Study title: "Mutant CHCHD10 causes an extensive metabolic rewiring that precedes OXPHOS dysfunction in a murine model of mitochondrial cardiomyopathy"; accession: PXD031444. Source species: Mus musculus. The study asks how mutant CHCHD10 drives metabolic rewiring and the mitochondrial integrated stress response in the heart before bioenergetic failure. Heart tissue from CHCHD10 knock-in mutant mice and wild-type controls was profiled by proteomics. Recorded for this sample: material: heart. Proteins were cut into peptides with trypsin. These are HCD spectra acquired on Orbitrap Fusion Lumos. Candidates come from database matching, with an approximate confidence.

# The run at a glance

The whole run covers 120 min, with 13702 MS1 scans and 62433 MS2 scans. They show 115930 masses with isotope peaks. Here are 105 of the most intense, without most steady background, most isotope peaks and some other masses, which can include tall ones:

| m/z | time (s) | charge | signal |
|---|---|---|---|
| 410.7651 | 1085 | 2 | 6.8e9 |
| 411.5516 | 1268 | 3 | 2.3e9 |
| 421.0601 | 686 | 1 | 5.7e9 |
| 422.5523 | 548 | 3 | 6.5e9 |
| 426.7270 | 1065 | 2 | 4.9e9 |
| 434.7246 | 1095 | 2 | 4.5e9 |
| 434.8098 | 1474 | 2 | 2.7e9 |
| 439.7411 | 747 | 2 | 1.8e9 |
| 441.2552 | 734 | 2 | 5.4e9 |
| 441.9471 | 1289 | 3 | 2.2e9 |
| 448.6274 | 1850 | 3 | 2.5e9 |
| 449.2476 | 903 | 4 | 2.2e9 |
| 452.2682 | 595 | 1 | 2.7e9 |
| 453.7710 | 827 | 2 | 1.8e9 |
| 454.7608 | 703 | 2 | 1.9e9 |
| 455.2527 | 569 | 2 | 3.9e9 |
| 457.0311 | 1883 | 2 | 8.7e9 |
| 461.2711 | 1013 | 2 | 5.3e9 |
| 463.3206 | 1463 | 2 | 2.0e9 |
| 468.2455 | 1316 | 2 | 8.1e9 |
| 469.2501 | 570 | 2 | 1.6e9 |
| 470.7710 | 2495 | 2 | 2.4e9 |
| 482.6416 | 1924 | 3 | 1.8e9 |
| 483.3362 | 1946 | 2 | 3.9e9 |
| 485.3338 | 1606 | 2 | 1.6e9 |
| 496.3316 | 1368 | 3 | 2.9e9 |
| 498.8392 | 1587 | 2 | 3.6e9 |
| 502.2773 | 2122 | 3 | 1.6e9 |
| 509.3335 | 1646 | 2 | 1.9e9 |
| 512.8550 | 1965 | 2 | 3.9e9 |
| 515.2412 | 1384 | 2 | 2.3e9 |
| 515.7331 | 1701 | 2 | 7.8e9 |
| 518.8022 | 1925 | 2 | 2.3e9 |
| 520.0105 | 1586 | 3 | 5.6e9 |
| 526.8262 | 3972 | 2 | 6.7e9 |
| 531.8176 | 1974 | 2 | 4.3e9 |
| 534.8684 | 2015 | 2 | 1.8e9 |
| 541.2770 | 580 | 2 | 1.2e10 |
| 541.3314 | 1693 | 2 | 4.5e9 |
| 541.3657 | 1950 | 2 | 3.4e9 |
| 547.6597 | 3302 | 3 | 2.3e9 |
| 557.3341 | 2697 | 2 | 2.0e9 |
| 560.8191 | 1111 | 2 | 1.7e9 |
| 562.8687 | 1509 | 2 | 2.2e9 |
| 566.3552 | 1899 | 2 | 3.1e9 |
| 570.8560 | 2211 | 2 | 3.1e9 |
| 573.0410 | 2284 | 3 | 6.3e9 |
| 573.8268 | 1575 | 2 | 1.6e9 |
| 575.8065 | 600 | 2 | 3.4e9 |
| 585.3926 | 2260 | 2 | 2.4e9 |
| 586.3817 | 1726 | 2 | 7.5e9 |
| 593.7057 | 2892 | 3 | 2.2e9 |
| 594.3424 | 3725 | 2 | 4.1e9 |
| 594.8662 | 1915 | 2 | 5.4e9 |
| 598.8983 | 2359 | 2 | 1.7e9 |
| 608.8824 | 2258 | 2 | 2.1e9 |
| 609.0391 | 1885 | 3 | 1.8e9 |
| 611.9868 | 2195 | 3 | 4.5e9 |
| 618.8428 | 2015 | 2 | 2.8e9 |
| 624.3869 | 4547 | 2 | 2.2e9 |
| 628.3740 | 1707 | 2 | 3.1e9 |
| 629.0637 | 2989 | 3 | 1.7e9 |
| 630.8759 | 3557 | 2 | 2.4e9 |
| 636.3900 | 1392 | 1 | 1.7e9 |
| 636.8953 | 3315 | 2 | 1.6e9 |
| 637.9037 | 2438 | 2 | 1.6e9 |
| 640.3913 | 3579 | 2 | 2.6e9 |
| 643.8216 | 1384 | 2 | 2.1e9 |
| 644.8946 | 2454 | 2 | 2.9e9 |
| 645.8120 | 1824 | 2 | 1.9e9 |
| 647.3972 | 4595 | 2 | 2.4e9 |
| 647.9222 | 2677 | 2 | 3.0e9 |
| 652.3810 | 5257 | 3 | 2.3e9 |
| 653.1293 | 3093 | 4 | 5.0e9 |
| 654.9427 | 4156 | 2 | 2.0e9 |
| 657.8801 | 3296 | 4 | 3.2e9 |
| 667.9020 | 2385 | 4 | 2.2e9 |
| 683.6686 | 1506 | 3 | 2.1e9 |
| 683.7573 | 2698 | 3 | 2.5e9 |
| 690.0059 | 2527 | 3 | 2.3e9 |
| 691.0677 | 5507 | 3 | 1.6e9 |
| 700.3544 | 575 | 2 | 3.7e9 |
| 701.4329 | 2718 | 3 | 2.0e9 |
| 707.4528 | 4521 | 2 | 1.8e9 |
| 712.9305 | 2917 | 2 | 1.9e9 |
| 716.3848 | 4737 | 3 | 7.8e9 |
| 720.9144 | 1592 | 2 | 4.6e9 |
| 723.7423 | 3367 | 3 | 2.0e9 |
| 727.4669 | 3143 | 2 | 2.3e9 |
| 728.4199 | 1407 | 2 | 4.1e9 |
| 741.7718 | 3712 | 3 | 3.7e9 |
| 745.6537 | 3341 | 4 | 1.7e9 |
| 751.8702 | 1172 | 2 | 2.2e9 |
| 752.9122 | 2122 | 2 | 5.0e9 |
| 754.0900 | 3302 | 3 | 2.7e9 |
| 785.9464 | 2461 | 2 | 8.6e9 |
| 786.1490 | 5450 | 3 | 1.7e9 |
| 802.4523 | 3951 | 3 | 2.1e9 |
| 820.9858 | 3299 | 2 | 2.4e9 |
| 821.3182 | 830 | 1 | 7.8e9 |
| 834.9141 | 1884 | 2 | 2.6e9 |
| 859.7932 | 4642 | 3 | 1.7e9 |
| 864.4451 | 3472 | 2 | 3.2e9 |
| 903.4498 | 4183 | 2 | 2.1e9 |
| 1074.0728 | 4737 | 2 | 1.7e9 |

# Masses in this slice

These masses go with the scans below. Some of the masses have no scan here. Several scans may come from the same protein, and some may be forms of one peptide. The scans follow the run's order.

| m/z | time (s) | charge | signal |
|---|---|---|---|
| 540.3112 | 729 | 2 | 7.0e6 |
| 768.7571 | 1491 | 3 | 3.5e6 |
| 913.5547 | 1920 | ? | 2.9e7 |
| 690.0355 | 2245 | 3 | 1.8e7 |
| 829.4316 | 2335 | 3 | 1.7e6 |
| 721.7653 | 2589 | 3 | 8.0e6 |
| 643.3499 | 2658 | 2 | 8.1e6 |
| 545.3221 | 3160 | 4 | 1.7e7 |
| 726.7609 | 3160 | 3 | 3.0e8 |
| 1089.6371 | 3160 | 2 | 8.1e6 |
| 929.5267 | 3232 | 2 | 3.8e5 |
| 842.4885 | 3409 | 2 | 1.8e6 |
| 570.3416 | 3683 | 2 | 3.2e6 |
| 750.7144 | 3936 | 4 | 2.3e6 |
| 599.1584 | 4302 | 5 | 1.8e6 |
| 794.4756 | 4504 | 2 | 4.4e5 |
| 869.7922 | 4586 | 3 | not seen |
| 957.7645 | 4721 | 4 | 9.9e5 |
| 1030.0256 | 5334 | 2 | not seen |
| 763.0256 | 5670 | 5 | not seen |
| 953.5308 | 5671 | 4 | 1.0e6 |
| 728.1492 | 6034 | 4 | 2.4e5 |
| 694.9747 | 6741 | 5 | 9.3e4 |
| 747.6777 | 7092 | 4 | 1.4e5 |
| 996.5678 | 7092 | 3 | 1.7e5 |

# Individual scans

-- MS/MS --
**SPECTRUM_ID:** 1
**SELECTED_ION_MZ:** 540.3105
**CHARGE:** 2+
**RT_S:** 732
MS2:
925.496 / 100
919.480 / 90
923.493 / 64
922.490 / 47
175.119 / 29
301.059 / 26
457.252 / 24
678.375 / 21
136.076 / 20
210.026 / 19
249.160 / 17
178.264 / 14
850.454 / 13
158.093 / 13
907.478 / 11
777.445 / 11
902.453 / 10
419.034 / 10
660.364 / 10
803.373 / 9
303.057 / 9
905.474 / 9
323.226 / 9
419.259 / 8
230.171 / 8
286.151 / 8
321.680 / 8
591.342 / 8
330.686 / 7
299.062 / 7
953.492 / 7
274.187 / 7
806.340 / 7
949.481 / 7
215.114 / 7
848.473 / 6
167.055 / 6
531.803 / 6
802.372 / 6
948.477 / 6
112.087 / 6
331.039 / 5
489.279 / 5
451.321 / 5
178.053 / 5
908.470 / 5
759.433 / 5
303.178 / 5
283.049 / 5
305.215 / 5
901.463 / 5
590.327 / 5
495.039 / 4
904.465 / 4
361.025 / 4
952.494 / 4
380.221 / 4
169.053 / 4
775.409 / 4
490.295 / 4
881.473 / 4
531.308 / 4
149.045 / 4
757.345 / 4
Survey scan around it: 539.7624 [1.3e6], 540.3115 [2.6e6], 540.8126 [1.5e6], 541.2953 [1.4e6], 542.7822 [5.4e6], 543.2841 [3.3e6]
Putative peptide: (+304.21)-NATSVAGR (confidence 99%)
From: ATPase family AAA domain-containing protein 3A (Atad3a, Q925I1)
What each peak is: 175.119 is y1; 678.375 is b4; 158.093 is y1-NH3; 777.445 is b5; 660.364 is b4-H2O; 419.259 is b1; 286.151 is y3-NH3; 591.342 is b3; 215.114 is y2-NH3; 848.473 is b6; 531.803 is precursor-NH3(2+); 112.087 is imm. R-NH3; 489.279 is y5; 759.433 is b5-H2O; 303.178 is y3; 305.215 is whole tag; 590.327 is y6; 490.295 is b2; 531.308 is precursor-H2O(2+)

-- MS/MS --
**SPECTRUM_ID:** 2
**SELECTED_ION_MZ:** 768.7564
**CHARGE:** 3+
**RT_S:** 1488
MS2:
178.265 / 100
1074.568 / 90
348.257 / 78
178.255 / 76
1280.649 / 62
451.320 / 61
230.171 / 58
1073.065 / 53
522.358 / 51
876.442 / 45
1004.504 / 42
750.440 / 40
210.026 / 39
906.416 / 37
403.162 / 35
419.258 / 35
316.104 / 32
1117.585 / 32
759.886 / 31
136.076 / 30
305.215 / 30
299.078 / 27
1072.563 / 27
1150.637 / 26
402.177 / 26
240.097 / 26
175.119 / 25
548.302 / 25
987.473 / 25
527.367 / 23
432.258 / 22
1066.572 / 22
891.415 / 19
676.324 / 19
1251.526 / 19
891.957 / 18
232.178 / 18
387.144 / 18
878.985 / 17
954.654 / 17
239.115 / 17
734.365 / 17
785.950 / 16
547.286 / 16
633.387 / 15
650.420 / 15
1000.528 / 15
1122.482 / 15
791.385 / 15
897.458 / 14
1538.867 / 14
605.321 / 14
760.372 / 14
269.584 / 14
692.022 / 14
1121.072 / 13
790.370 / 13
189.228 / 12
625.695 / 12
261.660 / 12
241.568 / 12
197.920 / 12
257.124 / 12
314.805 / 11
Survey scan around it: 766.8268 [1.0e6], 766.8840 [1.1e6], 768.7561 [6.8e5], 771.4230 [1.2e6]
Putative peptide: (+304.21)-NEGEGDSEEVK(+304.21)AK(+304.21) (confidence 99%)
From: CAAX prenyl protease 1 homolog (Zmpste24, Q80W54)
What each peak is: 451.320 is y1; 522.358 is y2; 906.416 is b6; 419.258 is b1; 305.215 is whole tag; 548.302 is b2; 527.367 is y4(2+); 1251.526 is b9; 891.957 is b11(2+); 878.985 is y11(2+); 954.654 is y3; 734.365 is b4; 785.950 is y9(2+); 1122.482 is b8; 791.385 is b5; 605.321 is b3

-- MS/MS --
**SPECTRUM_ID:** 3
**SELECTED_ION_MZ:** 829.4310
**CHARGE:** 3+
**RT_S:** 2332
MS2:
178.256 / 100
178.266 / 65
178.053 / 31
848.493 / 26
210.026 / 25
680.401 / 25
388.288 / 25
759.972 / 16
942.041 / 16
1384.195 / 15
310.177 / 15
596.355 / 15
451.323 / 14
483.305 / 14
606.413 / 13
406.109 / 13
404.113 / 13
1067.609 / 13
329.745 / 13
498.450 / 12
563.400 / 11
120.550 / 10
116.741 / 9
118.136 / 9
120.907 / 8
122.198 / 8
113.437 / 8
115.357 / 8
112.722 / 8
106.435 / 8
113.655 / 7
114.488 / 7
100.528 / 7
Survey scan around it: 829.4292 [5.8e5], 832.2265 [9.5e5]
Putative peptide: no reliable match

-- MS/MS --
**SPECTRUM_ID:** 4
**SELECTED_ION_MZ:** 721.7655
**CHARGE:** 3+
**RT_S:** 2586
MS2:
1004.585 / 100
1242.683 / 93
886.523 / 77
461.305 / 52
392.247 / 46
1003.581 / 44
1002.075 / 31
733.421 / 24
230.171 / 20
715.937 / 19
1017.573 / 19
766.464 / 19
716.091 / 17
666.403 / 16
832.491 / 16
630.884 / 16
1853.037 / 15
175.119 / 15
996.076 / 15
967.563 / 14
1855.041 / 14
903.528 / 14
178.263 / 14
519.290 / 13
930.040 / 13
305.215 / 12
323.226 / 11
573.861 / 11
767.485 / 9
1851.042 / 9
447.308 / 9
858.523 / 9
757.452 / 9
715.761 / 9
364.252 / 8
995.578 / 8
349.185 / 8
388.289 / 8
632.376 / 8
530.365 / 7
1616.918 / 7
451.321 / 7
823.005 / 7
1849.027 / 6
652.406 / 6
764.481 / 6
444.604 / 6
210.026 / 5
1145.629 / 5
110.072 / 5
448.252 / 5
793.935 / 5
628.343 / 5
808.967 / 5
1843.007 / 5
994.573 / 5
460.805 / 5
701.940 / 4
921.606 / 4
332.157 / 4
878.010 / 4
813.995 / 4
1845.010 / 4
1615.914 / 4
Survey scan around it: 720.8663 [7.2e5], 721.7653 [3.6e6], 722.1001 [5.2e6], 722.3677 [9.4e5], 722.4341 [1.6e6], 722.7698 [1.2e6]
Putative peptide: (+304.21)-SPK(+304.21)PQNAVTIAVSSR (confidence 99%)
From: Cytosolic 5'-nucleotidase 1A (Nt5c1a, A3KFX0)
What each peak is: 1242.683 is y12; 886.523 is y14(2+); 461.305 is b3(2+); 392.247 is b1; 733.421 is y7; 715.937 is b8(2+); 1017.573 is y10; 766.464 is b9(2+); 716.091 is precursor-NH3(3+); 666.403 is b7(2+); 832.491 is y8; 630.884 is b6(2+); 175.119 is y1; 903.528 is y9; 519.290 is y5; 305.215 is whole tag; 573.861 is b5(2+); 858.523 is b11(2+); 757.452 is b9-H2O(2+); 715.761 is precursor-H2O(3+); 364.252 is a1; 349.185 is y3; 632.376 is y6; 530.365 is internal PK(+304.21); 823.005 is b10(2+); 1145.629 is y11; 448.252 is y4; 921.606 is b3; 332.157 is y3-NH3; 878.010 is y14-NH3(2+); 813.995 is b10-H2O(2+)

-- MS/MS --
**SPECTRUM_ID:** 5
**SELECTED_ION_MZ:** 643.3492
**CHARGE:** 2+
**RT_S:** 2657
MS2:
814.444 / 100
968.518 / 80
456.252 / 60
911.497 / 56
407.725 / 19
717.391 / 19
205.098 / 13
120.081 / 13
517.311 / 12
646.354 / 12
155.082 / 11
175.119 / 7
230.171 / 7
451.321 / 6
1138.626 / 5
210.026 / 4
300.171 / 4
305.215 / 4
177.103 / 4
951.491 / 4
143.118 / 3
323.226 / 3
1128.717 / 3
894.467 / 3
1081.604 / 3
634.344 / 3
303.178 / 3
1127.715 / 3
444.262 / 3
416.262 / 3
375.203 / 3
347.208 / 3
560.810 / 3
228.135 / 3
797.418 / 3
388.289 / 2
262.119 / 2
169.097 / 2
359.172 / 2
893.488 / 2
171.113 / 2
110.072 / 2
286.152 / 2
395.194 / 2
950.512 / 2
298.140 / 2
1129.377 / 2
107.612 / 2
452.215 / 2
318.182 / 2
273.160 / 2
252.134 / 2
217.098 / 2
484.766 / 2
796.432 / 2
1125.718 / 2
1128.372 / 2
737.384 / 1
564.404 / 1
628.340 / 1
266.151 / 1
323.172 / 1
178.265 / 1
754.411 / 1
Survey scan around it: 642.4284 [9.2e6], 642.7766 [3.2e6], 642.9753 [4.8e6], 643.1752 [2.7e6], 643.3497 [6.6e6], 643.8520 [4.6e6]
Putative peptide: none found

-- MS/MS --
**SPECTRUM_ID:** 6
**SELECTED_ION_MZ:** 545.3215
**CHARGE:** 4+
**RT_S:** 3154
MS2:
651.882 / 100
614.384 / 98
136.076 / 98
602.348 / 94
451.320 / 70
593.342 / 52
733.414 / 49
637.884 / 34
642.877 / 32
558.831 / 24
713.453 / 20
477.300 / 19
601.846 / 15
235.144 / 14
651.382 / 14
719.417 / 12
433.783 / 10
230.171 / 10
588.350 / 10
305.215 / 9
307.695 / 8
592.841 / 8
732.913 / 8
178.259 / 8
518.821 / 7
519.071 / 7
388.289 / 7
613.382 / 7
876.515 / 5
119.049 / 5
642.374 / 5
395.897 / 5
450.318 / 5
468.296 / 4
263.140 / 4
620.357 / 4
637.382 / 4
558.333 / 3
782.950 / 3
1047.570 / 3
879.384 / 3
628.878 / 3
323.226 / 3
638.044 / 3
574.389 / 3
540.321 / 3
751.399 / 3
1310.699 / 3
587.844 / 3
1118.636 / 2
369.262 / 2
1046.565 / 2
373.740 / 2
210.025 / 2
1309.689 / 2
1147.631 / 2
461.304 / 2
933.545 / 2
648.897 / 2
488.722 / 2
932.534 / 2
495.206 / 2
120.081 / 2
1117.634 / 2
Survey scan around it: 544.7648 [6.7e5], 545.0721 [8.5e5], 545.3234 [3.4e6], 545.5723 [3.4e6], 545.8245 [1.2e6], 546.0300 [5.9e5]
Putative peptide: (+304.21)-K(+304.21)ESYSVYVYK(+304.21) (confidence 99%)
From: Histone H2B type 1-C/E/G (H2bc4, Q6ZWY9) (or a close relative)
What each peak is: 651.882 is b6(2+); 614.384 is y2; 136.076 is imm. Y; 602.348 is b5(2+); 451.320 is y1; 593.342 is b5-H2O(2+); 733.414 is b7(2+); 642.877 is b6-H2O(2+); 558.831 is b4(2+); 713.453 is y3; 477.300 is b3(2+); 235.144 is internal VY-CO; 433.783 is b2(2+); 305.215 is whole tag; 307.695 is y2(2+); 876.515 is y4; 468.296 is b3-H2O(2+); 263.140 is internal VY; 782.950 is b8(2+); 369.262 is b1(2+)

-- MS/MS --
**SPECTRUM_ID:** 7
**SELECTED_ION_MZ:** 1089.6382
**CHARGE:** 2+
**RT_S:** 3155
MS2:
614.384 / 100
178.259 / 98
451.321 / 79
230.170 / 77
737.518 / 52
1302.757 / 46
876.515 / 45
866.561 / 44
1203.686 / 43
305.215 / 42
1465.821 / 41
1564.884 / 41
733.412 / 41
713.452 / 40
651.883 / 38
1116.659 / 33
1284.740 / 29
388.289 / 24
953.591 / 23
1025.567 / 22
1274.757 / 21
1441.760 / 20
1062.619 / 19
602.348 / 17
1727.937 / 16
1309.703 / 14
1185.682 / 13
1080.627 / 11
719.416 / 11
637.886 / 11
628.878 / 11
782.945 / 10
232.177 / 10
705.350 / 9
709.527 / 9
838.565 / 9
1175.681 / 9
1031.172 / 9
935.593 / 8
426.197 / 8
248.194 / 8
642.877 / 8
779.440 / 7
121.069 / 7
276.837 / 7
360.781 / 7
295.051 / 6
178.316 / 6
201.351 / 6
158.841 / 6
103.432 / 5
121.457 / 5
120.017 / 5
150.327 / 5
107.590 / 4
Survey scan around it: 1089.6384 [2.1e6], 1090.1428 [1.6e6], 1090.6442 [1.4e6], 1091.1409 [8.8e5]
The same neutral mass as scan 6, at another charge and at about the same time. Recurring here: scan 6's b5(2+), b6(2+), b7(2+), b8(2+), y1, y2, y3 and y4.
Putative peptide: (+304.21)-K(+304.21)ESYSVYVYK(+304.21) (confidence 99%)
From: Histone H2B type 1-C/E/G (H2bc4, Q6ZWY9) (or a close relative)
What each peak is: 614.384 is y2; 451.321 is y1; 737.518 is b1; 1302.757 is b6; 876.515 is y4; 866.561 is b2; 1203.686 is b5; 305.215 is whole tag; 1465.821 is b7; 1564.884 is b8; 733.412 is b7(2+); 713.452 is y3; 651.883 is b6(2+); 1116.659 is b4; 1284.740 is b6-H2O; 953.591 is b3; 1274.757 is a6; 1441.760 is y9; 1062.619 is y6; 602.348 is b5(2+); 1727.937 is b9; 1185.682 is b5-H2O; 1080.627 is precursor-H2O(2+); 782.945 is b8(2+); 709.527 is a1; 838.565 is a2; 642.877 is b6-H2O(2+)

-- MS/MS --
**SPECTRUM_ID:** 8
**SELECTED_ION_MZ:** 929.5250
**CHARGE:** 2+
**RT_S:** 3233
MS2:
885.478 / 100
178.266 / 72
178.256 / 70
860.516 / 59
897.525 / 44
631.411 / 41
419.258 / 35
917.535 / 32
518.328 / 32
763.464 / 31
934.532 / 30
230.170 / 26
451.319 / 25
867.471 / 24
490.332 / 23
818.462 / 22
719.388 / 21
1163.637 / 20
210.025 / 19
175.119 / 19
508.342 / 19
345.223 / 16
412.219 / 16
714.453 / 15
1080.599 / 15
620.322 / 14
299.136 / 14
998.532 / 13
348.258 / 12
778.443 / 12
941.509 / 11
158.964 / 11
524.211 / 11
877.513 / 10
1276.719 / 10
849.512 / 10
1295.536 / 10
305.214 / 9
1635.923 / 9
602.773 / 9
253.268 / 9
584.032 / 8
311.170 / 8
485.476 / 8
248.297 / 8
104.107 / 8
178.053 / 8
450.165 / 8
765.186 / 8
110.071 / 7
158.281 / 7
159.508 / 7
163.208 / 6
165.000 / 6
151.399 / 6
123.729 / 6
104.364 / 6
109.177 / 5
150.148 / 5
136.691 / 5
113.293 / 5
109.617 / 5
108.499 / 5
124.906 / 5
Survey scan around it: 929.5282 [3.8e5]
Putative peptide: (+304.21)-NVLM(+15.99)YGPPGTGK(+304.21) (confidence 99%)
From: ATPase family AAA domain-containing protein 3A (Atad3a, Q925I1)
What each peak is: 860.516 is y6; 897.525 is precursor-CH4SO(2+); 631.411 is b3; 419.258 is b1; 917.535 is y7; 518.328 is b2; 763.464 is y5; 934.532 is b6-CH4SO; 451.319 is y1; 490.332 is a2; 1163.637 is y9-CH4SO; 508.342 is y2; 1080.599 is y8; 998.532 is b6; 778.443 is b4; 941.509 is b5; 877.513 is b5-CH4SO; 1276.719 is y10-CH4SO; 305.214 is whole tag

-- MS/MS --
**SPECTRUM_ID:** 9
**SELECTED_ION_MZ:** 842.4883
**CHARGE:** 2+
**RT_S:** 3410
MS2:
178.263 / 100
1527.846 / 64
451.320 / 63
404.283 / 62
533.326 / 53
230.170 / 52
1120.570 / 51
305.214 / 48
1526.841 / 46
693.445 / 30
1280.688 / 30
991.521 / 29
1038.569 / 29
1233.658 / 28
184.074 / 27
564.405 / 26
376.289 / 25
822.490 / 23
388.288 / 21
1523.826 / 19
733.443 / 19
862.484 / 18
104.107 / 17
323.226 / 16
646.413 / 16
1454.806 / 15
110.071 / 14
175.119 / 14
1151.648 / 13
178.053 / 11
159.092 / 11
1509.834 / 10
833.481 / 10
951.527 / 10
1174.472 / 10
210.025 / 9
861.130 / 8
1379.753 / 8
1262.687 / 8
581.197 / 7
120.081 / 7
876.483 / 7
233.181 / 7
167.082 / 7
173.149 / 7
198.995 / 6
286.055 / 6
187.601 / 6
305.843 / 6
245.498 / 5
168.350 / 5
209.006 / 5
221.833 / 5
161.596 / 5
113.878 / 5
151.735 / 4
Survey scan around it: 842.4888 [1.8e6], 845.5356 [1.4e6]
Putative peptide: (+304.21)-VELSEEELK(+304.21) (confidence 99%)
From: X-ray repair cross-complementing protein 6 (Xrcc6, P23475)
What each peak is: 451.320 is y1; 404.283 is b1; 533.326 is b2; 1120.570 is b7; 305.214 is whole tag; 693.445 is y3; 1280.688 is y8; 991.521 is b6; 1038.569 is y6; 1233.658 is b8; 564.405 is y2; 376.289 is a1; 822.490 is y4; 733.443 is b4; 862.484 is b5; 646.413 is b3; 1151.648 is y7; 833.481 is precursor-H2O(2+); 951.527 is y5; 1262.687 is y8-H2O

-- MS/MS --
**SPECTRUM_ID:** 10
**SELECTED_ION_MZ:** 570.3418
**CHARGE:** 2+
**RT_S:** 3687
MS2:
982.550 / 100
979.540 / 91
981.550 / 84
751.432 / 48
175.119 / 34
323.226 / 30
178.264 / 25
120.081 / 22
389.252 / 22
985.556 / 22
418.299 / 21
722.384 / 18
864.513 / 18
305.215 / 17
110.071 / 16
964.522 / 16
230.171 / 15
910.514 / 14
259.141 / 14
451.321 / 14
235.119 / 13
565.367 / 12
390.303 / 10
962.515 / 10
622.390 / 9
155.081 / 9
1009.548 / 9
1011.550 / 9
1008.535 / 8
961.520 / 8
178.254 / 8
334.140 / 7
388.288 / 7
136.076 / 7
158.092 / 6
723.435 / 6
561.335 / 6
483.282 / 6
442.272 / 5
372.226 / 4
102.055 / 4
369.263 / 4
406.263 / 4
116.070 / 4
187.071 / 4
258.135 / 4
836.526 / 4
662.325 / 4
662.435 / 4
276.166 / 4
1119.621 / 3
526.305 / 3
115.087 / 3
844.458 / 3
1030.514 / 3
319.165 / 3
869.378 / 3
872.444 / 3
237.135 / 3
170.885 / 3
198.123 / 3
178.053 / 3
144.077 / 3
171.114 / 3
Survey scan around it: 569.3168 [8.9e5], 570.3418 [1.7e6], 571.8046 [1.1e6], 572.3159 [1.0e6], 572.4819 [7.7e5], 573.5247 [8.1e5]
Putative peptide: unidentified

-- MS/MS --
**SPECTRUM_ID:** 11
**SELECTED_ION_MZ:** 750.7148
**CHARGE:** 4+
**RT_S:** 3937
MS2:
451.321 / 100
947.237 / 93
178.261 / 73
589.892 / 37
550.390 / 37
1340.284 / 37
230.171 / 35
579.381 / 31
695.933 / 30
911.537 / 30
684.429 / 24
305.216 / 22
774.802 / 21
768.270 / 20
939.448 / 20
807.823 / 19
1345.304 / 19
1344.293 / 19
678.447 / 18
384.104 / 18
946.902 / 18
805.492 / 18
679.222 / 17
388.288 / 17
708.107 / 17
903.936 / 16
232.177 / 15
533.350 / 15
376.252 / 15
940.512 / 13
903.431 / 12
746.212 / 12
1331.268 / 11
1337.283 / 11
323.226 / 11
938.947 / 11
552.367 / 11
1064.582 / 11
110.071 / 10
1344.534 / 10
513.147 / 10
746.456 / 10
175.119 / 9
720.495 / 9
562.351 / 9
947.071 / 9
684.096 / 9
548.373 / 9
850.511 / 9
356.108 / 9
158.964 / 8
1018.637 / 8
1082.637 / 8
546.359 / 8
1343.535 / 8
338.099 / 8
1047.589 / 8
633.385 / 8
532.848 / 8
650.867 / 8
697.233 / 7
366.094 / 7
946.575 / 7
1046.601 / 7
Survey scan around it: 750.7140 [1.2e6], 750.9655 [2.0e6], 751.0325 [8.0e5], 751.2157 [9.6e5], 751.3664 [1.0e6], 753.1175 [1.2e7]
Putative peptide: (+304.21)-AGLSK(+304.21)LPDLK(+304.21)DAEAVQK(+304.21) (confidence 99%)
From: Mitochondrial import receptor subunit TOM20 homolog (Tomm20, Q9DCC8)
What each peak is: 451.321 is y1; 589.892 is b6(2+); 579.381 is y2; 695.933 is b8(2+); 911.537 is y11(2+); 684.429 is b11(3+); 305.216 is whole tag; 774.802 is b14(3+); 807.823 is b15(3+); 678.447 is y3; 805.492 is y9(2+); 708.107 is b12(3+); 533.350 is b5(2+); 376.252 is b1; 746.212 is precursor-H2O(4+); 746.456 is precursor-NH3(4+); 562.351 is y2-NH3; 850.511 is b16(3+); 546.359 is b3; 633.385 is b4

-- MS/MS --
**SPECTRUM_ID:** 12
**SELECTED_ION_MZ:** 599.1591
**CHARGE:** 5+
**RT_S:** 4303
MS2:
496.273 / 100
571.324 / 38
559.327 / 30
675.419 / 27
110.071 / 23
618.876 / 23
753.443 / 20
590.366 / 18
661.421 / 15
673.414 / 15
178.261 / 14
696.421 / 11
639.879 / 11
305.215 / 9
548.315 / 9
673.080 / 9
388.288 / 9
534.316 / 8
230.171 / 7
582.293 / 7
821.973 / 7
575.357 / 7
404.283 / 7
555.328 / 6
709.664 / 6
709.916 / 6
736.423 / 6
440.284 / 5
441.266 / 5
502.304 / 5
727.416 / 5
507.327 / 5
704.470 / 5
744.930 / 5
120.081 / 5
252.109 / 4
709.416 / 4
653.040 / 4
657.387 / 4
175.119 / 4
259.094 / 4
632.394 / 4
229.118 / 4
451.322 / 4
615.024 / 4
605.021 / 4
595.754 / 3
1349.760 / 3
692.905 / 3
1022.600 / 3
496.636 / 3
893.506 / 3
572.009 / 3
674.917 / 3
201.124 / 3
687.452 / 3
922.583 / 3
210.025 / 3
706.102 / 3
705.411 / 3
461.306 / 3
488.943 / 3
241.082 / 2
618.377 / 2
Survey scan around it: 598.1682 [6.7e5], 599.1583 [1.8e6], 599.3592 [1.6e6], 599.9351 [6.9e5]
Putative peptide: (+304.21)-VIDK(+304.21)DGIHNLENIAFPK(+304.21)R (confidence 99%)
From: Proteasome subunit beta type-2 (Psmb2, Q9R1P3)
What each peak is: 675.419 is b7(2+); 110.071 is imm. H; 618.876 is b6(2+); 753.443 is y10(2+); 590.366 is b5(2+); 661.421 is internal IDK(+304.21); 696.421 is y9(2+); 639.879 is y8(2+); 305.215 is whole tag; 548.315 is y11(3+); 534.316 is b9(3+); 821.973 is y11(2+); 575.357 is y7(2+); 404.283 is b1; 704.470 is y3; 744.930 is y10-NH3(2+); 120.081 is imm. F; 653.040 is b12(3+); 175.119 is y1; 632.394 is b3; 615.024 is b11(3+); 605.021 is y13(3+); 595.754 is precursor-NH3(5+); 572.009 is b10(3+); 687.452 is y3-NH3; 922.583 is y5

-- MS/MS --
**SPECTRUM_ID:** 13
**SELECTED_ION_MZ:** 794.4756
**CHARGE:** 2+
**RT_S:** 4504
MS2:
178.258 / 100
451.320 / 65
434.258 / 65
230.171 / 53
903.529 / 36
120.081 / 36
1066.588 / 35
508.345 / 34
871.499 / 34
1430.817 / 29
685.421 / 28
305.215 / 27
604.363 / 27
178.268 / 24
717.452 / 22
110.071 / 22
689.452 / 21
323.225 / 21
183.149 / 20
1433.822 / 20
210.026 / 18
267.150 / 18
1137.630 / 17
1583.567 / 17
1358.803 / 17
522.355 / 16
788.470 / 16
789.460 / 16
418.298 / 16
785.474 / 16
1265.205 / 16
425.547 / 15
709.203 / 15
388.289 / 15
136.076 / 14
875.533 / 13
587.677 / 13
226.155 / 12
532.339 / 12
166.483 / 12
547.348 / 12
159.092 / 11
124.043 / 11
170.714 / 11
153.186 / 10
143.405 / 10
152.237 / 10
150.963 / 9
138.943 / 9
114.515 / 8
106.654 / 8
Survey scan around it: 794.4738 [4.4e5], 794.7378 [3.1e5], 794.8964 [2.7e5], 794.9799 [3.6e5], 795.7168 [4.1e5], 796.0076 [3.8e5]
Putative peptide: (+304.21)-EIGLWYAK(+304.21) (confidence 99%)
From: ATP-dependent DNA/RNA helicase DHX36 (Dhx36, Q8VHK9)
What each peak is: 451.320 is y1; 434.258 is b1; 903.529 is b5; 1066.588 is b6; 871.499 is y4; 685.421 is y3; 305.215 is whole tag; 604.363 is b3; 717.452 is b4; 689.452 is a4; 1137.630 is b7; 522.355 is y2; 785.474 is precursor-H2O(2+); 136.076 is imm. Y; 875.533 is a5; 547.348 is b2; 159.092 is imm. W

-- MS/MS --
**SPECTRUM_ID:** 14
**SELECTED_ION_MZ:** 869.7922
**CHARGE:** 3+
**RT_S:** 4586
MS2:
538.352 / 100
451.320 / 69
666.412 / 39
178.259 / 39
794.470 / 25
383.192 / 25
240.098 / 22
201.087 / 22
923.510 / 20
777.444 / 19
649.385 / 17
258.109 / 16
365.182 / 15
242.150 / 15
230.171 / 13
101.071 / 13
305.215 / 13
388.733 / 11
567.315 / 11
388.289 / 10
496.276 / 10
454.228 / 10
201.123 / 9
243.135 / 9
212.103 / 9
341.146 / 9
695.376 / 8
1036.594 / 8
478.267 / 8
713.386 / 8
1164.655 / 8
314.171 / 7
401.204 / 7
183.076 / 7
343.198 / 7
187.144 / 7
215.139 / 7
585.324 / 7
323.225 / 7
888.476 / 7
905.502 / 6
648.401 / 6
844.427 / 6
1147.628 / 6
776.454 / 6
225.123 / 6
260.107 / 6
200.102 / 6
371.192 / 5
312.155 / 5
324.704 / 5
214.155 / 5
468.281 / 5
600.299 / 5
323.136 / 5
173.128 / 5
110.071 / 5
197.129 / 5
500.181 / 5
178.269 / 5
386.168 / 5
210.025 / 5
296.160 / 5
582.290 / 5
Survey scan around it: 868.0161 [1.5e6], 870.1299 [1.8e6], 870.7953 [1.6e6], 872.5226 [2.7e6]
Putative peptide: EALSLAQMQEQTLQLEQQSK(+304.21) (confidence 99%)
From: ATPase family AAA domain-containing protein 3A (Atad3a, Q925I1)
What each peak is: 538.352 is y2; 451.320 is y1; 666.412 is y3; 794.470 is y4; 383.192 is b4-H2O; 240.098 is internal QE-H2O; 201.087 is b2; 923.510 is y5; 777.444 is y4-NH3; 649.385 is y3-NH3; 258.109 is internal QE; 242.150 is internal LQ; 101.071 is imm. Q; 305.215 is whole tag; 388.733 is y4-H2O(2+); 567.315 is b6-H2O; 496.276 is b5-H2O; 201.123 is internal LS; 243.135 is internal LE; 695.376 is b7-H2O; 1036.594 is y6; 713.386 is b7; 1164.655 is y7; 314.171 is b3; 401.204 is b4; 183.076 is b2-H2O; 343.198 is internal QTL; 187.144 is internal TL-CO; 215.139 is internal TL; 585.324 is b6; 905.502 is y5-H2O; 648.401 is y3-H2O; 844.427 is b8; 1147.628 is y7-NH3; 776.454 is y4-H2O; 225.123 is internal LE-H2O; 260.107 is internal QM; 200.102 is internal AQ; 371.192 is internal QLE; 324.704 is y3-H2O(2+); 214.155 is internal LQ-CO; 173.128 is internal LS-CO; 197.129 is internal TL-H2O; 386.168 is internal QEQ; 296.160 is b3-H2O

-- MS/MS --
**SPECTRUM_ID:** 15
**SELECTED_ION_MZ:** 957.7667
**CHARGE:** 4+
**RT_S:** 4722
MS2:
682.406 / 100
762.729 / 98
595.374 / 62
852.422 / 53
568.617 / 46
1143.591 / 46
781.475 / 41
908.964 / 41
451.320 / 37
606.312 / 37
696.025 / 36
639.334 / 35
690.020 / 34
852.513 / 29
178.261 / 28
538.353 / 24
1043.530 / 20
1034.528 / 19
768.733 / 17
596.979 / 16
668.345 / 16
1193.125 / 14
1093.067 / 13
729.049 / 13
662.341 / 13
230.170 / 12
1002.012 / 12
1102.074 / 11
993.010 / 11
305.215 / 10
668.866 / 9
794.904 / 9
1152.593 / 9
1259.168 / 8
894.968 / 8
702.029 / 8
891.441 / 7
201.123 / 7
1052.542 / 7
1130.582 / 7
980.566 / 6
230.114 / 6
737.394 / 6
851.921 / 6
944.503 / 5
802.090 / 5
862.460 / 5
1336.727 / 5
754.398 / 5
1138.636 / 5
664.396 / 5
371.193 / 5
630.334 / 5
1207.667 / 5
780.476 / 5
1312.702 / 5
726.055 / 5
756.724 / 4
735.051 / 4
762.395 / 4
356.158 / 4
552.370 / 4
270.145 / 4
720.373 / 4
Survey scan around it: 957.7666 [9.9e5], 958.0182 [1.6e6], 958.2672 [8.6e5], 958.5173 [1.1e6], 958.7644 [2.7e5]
Putative peptide: (+304.21)-FC(+57.02)K(+304.21)YEHDDIVSTVTVLSSGTQAVSGSK(+304.21) (confidence 99%)
From: Methylosome protein WDR77 (Wdr77, Q99J09)
What each peak is: 682.406 is y4; 595.374 is y3; 852.422 is b8(2+); 568.617 is b8(3+); 1143.591 is b14-H2O(2+); 781.475 is y5; 908.964 is b9(2+); 451.320 is y1; 606.312 is b9(3+); 639.334 is b10(3+); 852.513 is y6; 538.353 is y2; 1043.530 is b12-H2O(2+); 768.733 is b14(3+); 668.345 is b11(3+); 1193.125 is b15-H2O(2+); 1093.067 is b13-H2O(2+); 1002.012 is b11(2+); 1102.074 is b13(2+); 993.010 is b11-H2O(2+); 305.215 is whole tag; 668.866 is b5(2+); 794.904 is b7(2+); 1152.593 is b14(2+); 702.029 is b12(3+); 201.123 is internal TV; 1052.542 is b12(2+); 980.566 is y7; 230.114 is internal TQ; 737.394 is b6(2+); 1336.727 is b5; 1138.636 is y9; 664.396 is y4-H2O; 1312.702 is y11; 735.051 is b13(3+)

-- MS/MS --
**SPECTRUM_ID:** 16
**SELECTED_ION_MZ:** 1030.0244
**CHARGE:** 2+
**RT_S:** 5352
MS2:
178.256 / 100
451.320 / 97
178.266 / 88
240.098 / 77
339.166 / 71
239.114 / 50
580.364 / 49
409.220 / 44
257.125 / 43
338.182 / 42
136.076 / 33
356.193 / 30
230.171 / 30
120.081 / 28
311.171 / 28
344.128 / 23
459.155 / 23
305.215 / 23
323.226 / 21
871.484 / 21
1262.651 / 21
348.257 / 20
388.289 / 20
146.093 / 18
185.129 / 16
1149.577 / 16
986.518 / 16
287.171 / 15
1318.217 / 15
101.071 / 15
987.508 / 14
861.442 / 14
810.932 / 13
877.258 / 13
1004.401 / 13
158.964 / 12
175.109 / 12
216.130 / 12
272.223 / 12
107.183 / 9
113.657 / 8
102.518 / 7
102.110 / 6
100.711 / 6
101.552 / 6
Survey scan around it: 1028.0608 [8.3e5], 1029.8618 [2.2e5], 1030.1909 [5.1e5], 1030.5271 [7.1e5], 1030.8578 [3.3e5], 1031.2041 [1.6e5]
Putative peptide: no reliable match

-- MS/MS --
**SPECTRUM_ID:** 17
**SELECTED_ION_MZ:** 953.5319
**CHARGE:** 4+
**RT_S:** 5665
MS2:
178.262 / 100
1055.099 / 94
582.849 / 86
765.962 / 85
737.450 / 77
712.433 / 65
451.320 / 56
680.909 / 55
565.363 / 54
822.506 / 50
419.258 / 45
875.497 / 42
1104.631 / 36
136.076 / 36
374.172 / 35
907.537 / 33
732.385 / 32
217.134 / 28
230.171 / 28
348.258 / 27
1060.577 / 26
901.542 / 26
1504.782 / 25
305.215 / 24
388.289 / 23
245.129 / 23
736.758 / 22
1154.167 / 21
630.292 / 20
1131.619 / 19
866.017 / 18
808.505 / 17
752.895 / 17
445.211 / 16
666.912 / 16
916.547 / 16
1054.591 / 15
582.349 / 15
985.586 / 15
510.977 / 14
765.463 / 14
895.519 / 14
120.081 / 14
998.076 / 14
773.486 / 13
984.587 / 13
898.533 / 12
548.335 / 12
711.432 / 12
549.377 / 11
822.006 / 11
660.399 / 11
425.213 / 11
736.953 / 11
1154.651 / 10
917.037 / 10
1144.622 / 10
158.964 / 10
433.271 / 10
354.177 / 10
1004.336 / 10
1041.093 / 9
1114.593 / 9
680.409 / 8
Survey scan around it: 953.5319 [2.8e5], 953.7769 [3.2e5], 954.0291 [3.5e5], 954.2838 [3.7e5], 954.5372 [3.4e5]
Putative peptide: (+304.21)-NPTDK(+304.21)PVIGISTYNVVPFEAGQYFNK(+304.21) (confidence 99%)
From: Cytochrome c oxidase assembly protein COX11, mitochondrial (Cox11, Q6P8I6)
What each peak is: 1055.099 is b14(2+); 582.849 is b5(2+); 765.962 is b9(2+); 737.450 is b8(2+); 712.433 is y3; 451.320 is y1; 680.909 is b7(2+); 565.363 is y2; 822.506 is b10(2+); 419.258 is b1; 875.497 is y4; 1104.631 is b15(2+); 136.076 is imm. Y; 374.172 is internal PFE; 907.537 is b12-H2O(2+); 732.385 is b4; 217.134 is internal PF-CO; 1060.577 is y6; 1504.782 is y10; 305.215 is whole tag; 245.129 is internal PF; 1154.167 is b16(2+); 630.292 is internal PFEAGQ; 1131.619 is y7; 866.017 is b11(2+); 752.895 is y10(2+); 445.211 is internal PFEA; 916.547 is b12(2+); 120.081 is imm. F; 998.076 is b13(2+); 548.335 is y2-NH3; 1114.593 is y7-NH3

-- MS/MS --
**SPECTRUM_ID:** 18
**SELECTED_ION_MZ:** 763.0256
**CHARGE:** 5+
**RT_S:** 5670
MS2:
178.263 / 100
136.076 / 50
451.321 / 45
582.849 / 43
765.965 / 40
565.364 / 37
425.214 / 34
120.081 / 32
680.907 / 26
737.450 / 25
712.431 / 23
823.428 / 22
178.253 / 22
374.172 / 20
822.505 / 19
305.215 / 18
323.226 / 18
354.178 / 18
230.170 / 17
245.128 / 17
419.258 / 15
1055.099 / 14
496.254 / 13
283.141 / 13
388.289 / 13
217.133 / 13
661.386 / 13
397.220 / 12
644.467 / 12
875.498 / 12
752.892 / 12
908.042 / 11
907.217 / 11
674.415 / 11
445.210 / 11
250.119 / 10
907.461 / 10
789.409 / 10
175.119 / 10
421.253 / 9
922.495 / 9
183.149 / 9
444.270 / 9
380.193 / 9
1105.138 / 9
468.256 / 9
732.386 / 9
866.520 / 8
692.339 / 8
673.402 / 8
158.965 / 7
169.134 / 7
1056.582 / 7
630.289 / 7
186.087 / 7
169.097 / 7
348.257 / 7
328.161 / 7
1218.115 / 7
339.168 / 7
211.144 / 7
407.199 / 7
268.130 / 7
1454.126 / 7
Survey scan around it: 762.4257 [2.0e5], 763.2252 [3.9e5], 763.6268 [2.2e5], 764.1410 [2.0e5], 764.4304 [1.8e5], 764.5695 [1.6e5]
The same neutral mass as scan 17, at another charge and at about the same time. Shared peaks include scan 17's b9(2+), b10(2+), b14(2+), y1, y2, y3, y4 and y10(2+).
Putative peptide: (+304.21)-NPTDK(+304.21)PVIGISTYNVVPFEAGQYFNK(+304.21) (confidence 99%)
From: Cytochrome c oxidase assembly protein COX11, mitochondrial (Cox11, Q6P8I6)
What each peak is: 136.076 is imm. Y; 451.321 is y1; 582.849 is b5(2+); 765.965 is b9(2+); 565.364 is y2; 120.081 is imm. F; 680.907 is b7(2+); 737.450 is b8(2+); 712.431 is y3; 374.172 is internal PFE; 822.505 is b10(2+); 305.215 is whole tag; 419.258 is b1; 1055.099 is b14(2+); 875.498 is y4; 752.892 is y10(2+); 445.210 is internal PFEA; 732.386 is b4; 630.289 is internal PFEAGQ

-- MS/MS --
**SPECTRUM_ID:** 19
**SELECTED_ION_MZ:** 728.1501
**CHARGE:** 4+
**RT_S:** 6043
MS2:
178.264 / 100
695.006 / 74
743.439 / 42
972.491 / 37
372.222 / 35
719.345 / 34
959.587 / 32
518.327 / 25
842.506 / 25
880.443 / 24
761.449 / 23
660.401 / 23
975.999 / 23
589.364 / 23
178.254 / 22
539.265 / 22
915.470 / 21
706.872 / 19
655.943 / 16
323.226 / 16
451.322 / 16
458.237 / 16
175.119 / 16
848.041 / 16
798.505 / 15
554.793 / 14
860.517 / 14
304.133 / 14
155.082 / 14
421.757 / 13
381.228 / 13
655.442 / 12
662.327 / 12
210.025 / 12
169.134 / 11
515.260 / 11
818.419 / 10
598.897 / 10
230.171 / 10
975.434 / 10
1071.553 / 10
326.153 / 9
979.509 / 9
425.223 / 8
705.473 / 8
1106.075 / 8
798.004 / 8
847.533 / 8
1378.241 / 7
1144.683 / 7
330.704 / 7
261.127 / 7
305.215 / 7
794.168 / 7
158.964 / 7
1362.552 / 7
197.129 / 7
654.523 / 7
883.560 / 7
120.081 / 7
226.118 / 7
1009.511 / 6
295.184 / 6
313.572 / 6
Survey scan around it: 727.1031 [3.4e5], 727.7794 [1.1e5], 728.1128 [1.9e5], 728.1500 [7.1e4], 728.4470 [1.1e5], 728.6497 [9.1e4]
Putative peptide: (+304.21)-AAAAATVVPPMVGGPPFVGPVGFGPADR (confidence 99%)
From: RNA-binding protein 42 (Rbm42, Q91V81)
What each peak is: 743.439 is b6-H2O; 972.491 is y10; 719.345 is y7; 959.587 is b8; 518.327 is b3; 842.506 is b7-H2O; 761.449 is b6; 660.401 is b5; 975.999 is y20(2+); 589.364 is b4; 539.265 is internal PPMVGG; 915.470 is y9; 706.872 is y14(2+); 458.237 is y4; 175.119 is y1; 860.517 is b7; 662.327 is y6; 515.260 is y5; 818.419 is y8; 1071.553 is y11; 326.153 is internal PPM; 425.223 is internal VPPM; 305.215 is whole tag; 120.081 is imm. F; 226.118 is internal GPA

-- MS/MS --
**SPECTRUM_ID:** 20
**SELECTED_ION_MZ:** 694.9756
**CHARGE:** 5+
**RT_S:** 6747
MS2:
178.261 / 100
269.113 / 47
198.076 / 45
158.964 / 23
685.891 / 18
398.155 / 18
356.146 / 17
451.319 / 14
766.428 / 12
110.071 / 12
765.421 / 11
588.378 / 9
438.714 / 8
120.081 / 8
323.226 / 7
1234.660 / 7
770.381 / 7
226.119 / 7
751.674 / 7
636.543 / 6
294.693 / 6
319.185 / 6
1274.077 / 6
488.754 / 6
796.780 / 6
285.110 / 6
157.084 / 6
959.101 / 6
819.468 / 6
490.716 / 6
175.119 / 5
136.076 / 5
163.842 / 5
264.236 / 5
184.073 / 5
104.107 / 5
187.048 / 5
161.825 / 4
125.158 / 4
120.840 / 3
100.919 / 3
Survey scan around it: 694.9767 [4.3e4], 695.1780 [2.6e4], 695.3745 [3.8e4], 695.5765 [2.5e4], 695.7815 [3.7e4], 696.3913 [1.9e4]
Putative peptide: none found

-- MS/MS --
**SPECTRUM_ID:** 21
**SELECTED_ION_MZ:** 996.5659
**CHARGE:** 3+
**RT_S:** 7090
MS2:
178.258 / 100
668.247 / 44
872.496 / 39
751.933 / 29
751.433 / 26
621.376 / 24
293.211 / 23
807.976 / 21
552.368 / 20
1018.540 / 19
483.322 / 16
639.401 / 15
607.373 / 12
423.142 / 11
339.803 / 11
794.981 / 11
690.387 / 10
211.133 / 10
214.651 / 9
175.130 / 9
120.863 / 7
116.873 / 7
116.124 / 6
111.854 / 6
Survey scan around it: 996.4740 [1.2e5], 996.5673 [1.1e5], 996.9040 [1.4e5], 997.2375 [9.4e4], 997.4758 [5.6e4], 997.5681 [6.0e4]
Putative peptide: (+304.21)-LK(+304.21)DFEPYLEILESYSTK(+304.21) (confidence 99%)
From: Sphingosine-1-phosphate lyase 1 (Sgpl1, Q8R0X7)
What each peak is: 872.496 is b9(2+); 751.933 is b7(2+) 13C; 751.433 is b7(2+); 621.376 is b5(2+); 807.976 is b8(2+); 552.368 is y2; 1018.540 is y6; 483.322 is b3(2+); 639.401 is y3

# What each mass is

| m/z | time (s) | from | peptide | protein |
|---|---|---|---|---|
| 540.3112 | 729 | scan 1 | (+304.21)-NATSVAGR | Atad3a |
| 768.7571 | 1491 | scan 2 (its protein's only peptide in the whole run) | (+304.21)-NEGEGDSEEVK(+304.21)AK(+304.21) | Zmpste24 (rests on one peptide) |
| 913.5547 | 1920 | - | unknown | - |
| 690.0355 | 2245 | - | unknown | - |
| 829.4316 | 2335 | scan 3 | unknown | - |
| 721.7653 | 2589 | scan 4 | (+304.21)-SPK(+304.21)PQNAVTIAVSSR | Nt5c1a |
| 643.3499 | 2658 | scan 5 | unknown | - |
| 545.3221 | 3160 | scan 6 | (+304.21)-K(+304.21)ESYSVYVYK(+304.21) | H2bc4 (or a close relative) |
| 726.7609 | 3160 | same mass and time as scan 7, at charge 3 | (+304.21)-K(+304.21)ESYSVYVYK(+304.21) | H2bc4 (or a close relative) |
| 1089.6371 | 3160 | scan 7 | (+304.21)-K(+304.21)ESYSVYVYK(+304.21) | H2bc4 (or a close relative) |
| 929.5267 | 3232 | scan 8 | (+304.21)-NVLM(+15.99)YGPPGTGK(+304.21) | Atad3a |
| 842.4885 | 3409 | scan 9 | (+304.21)-VELSEEELK(+304.21) | Xrcc6 |
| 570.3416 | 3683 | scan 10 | unknown | - |
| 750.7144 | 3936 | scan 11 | (+304.21)-AGLSK(+304.21)LPDLK(+304.21)DAEAVQK(+304.21) | Tomm20 |
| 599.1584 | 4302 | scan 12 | (+304.21)-VIDK(+304.21)DGIHNLENIAFPK(+304.21)R | Psmb2 |
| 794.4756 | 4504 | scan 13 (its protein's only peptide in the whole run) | (+304.21)-EIGLWYAK(+304.21) | Dhx36 (rests on one peptide) |
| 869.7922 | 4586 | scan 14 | EALSLAQMQEQTLQLEQQSK(+304.21) | Atad3a |
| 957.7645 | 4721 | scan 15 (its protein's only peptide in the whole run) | (+304.21)-FC(+57.02)K(+304.21)YEHDDIVSTVTVLSSGTQAVSGSK(+304.21) | Wdr77 (rests on one peptide) |
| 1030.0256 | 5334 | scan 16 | unknown | - |
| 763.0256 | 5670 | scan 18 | (+304.21)-NPTDK(+304.21)PVIGISTYNVVPFEAGQYFNK(+304.21) | Cox11 |
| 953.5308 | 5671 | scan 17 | (+304.21)-NPTDK(+304.21)PVIGISTYNVVPFEAGQYFNK(+304.21) | Cox11 |
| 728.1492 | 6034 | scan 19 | (+304.21)-AAAAATVVPPMVGGPPFVGPVGFGPADR | Rbm42 |
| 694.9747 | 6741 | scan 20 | unknown | - |
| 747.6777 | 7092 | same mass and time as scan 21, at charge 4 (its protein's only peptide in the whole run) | (+304.21)-LK(+304.21)DFEPYLEILESYSTK(+304.21) | Sgpl1 (rests on one peptide) |
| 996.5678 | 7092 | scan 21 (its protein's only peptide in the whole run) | (+304.21)-LK(+304.21)DFEPYLEILESYSTK(+304.21) | Sgpl1 (rests on one peptide) |

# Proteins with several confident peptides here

- Scans 1, 8 and 14: 3 peptides of ATPase family AAA domain-containing protein 3A (Atad3a, Q925I1). These scans cover residues 72-91, 265-272 and 346-357 of its 591 residues.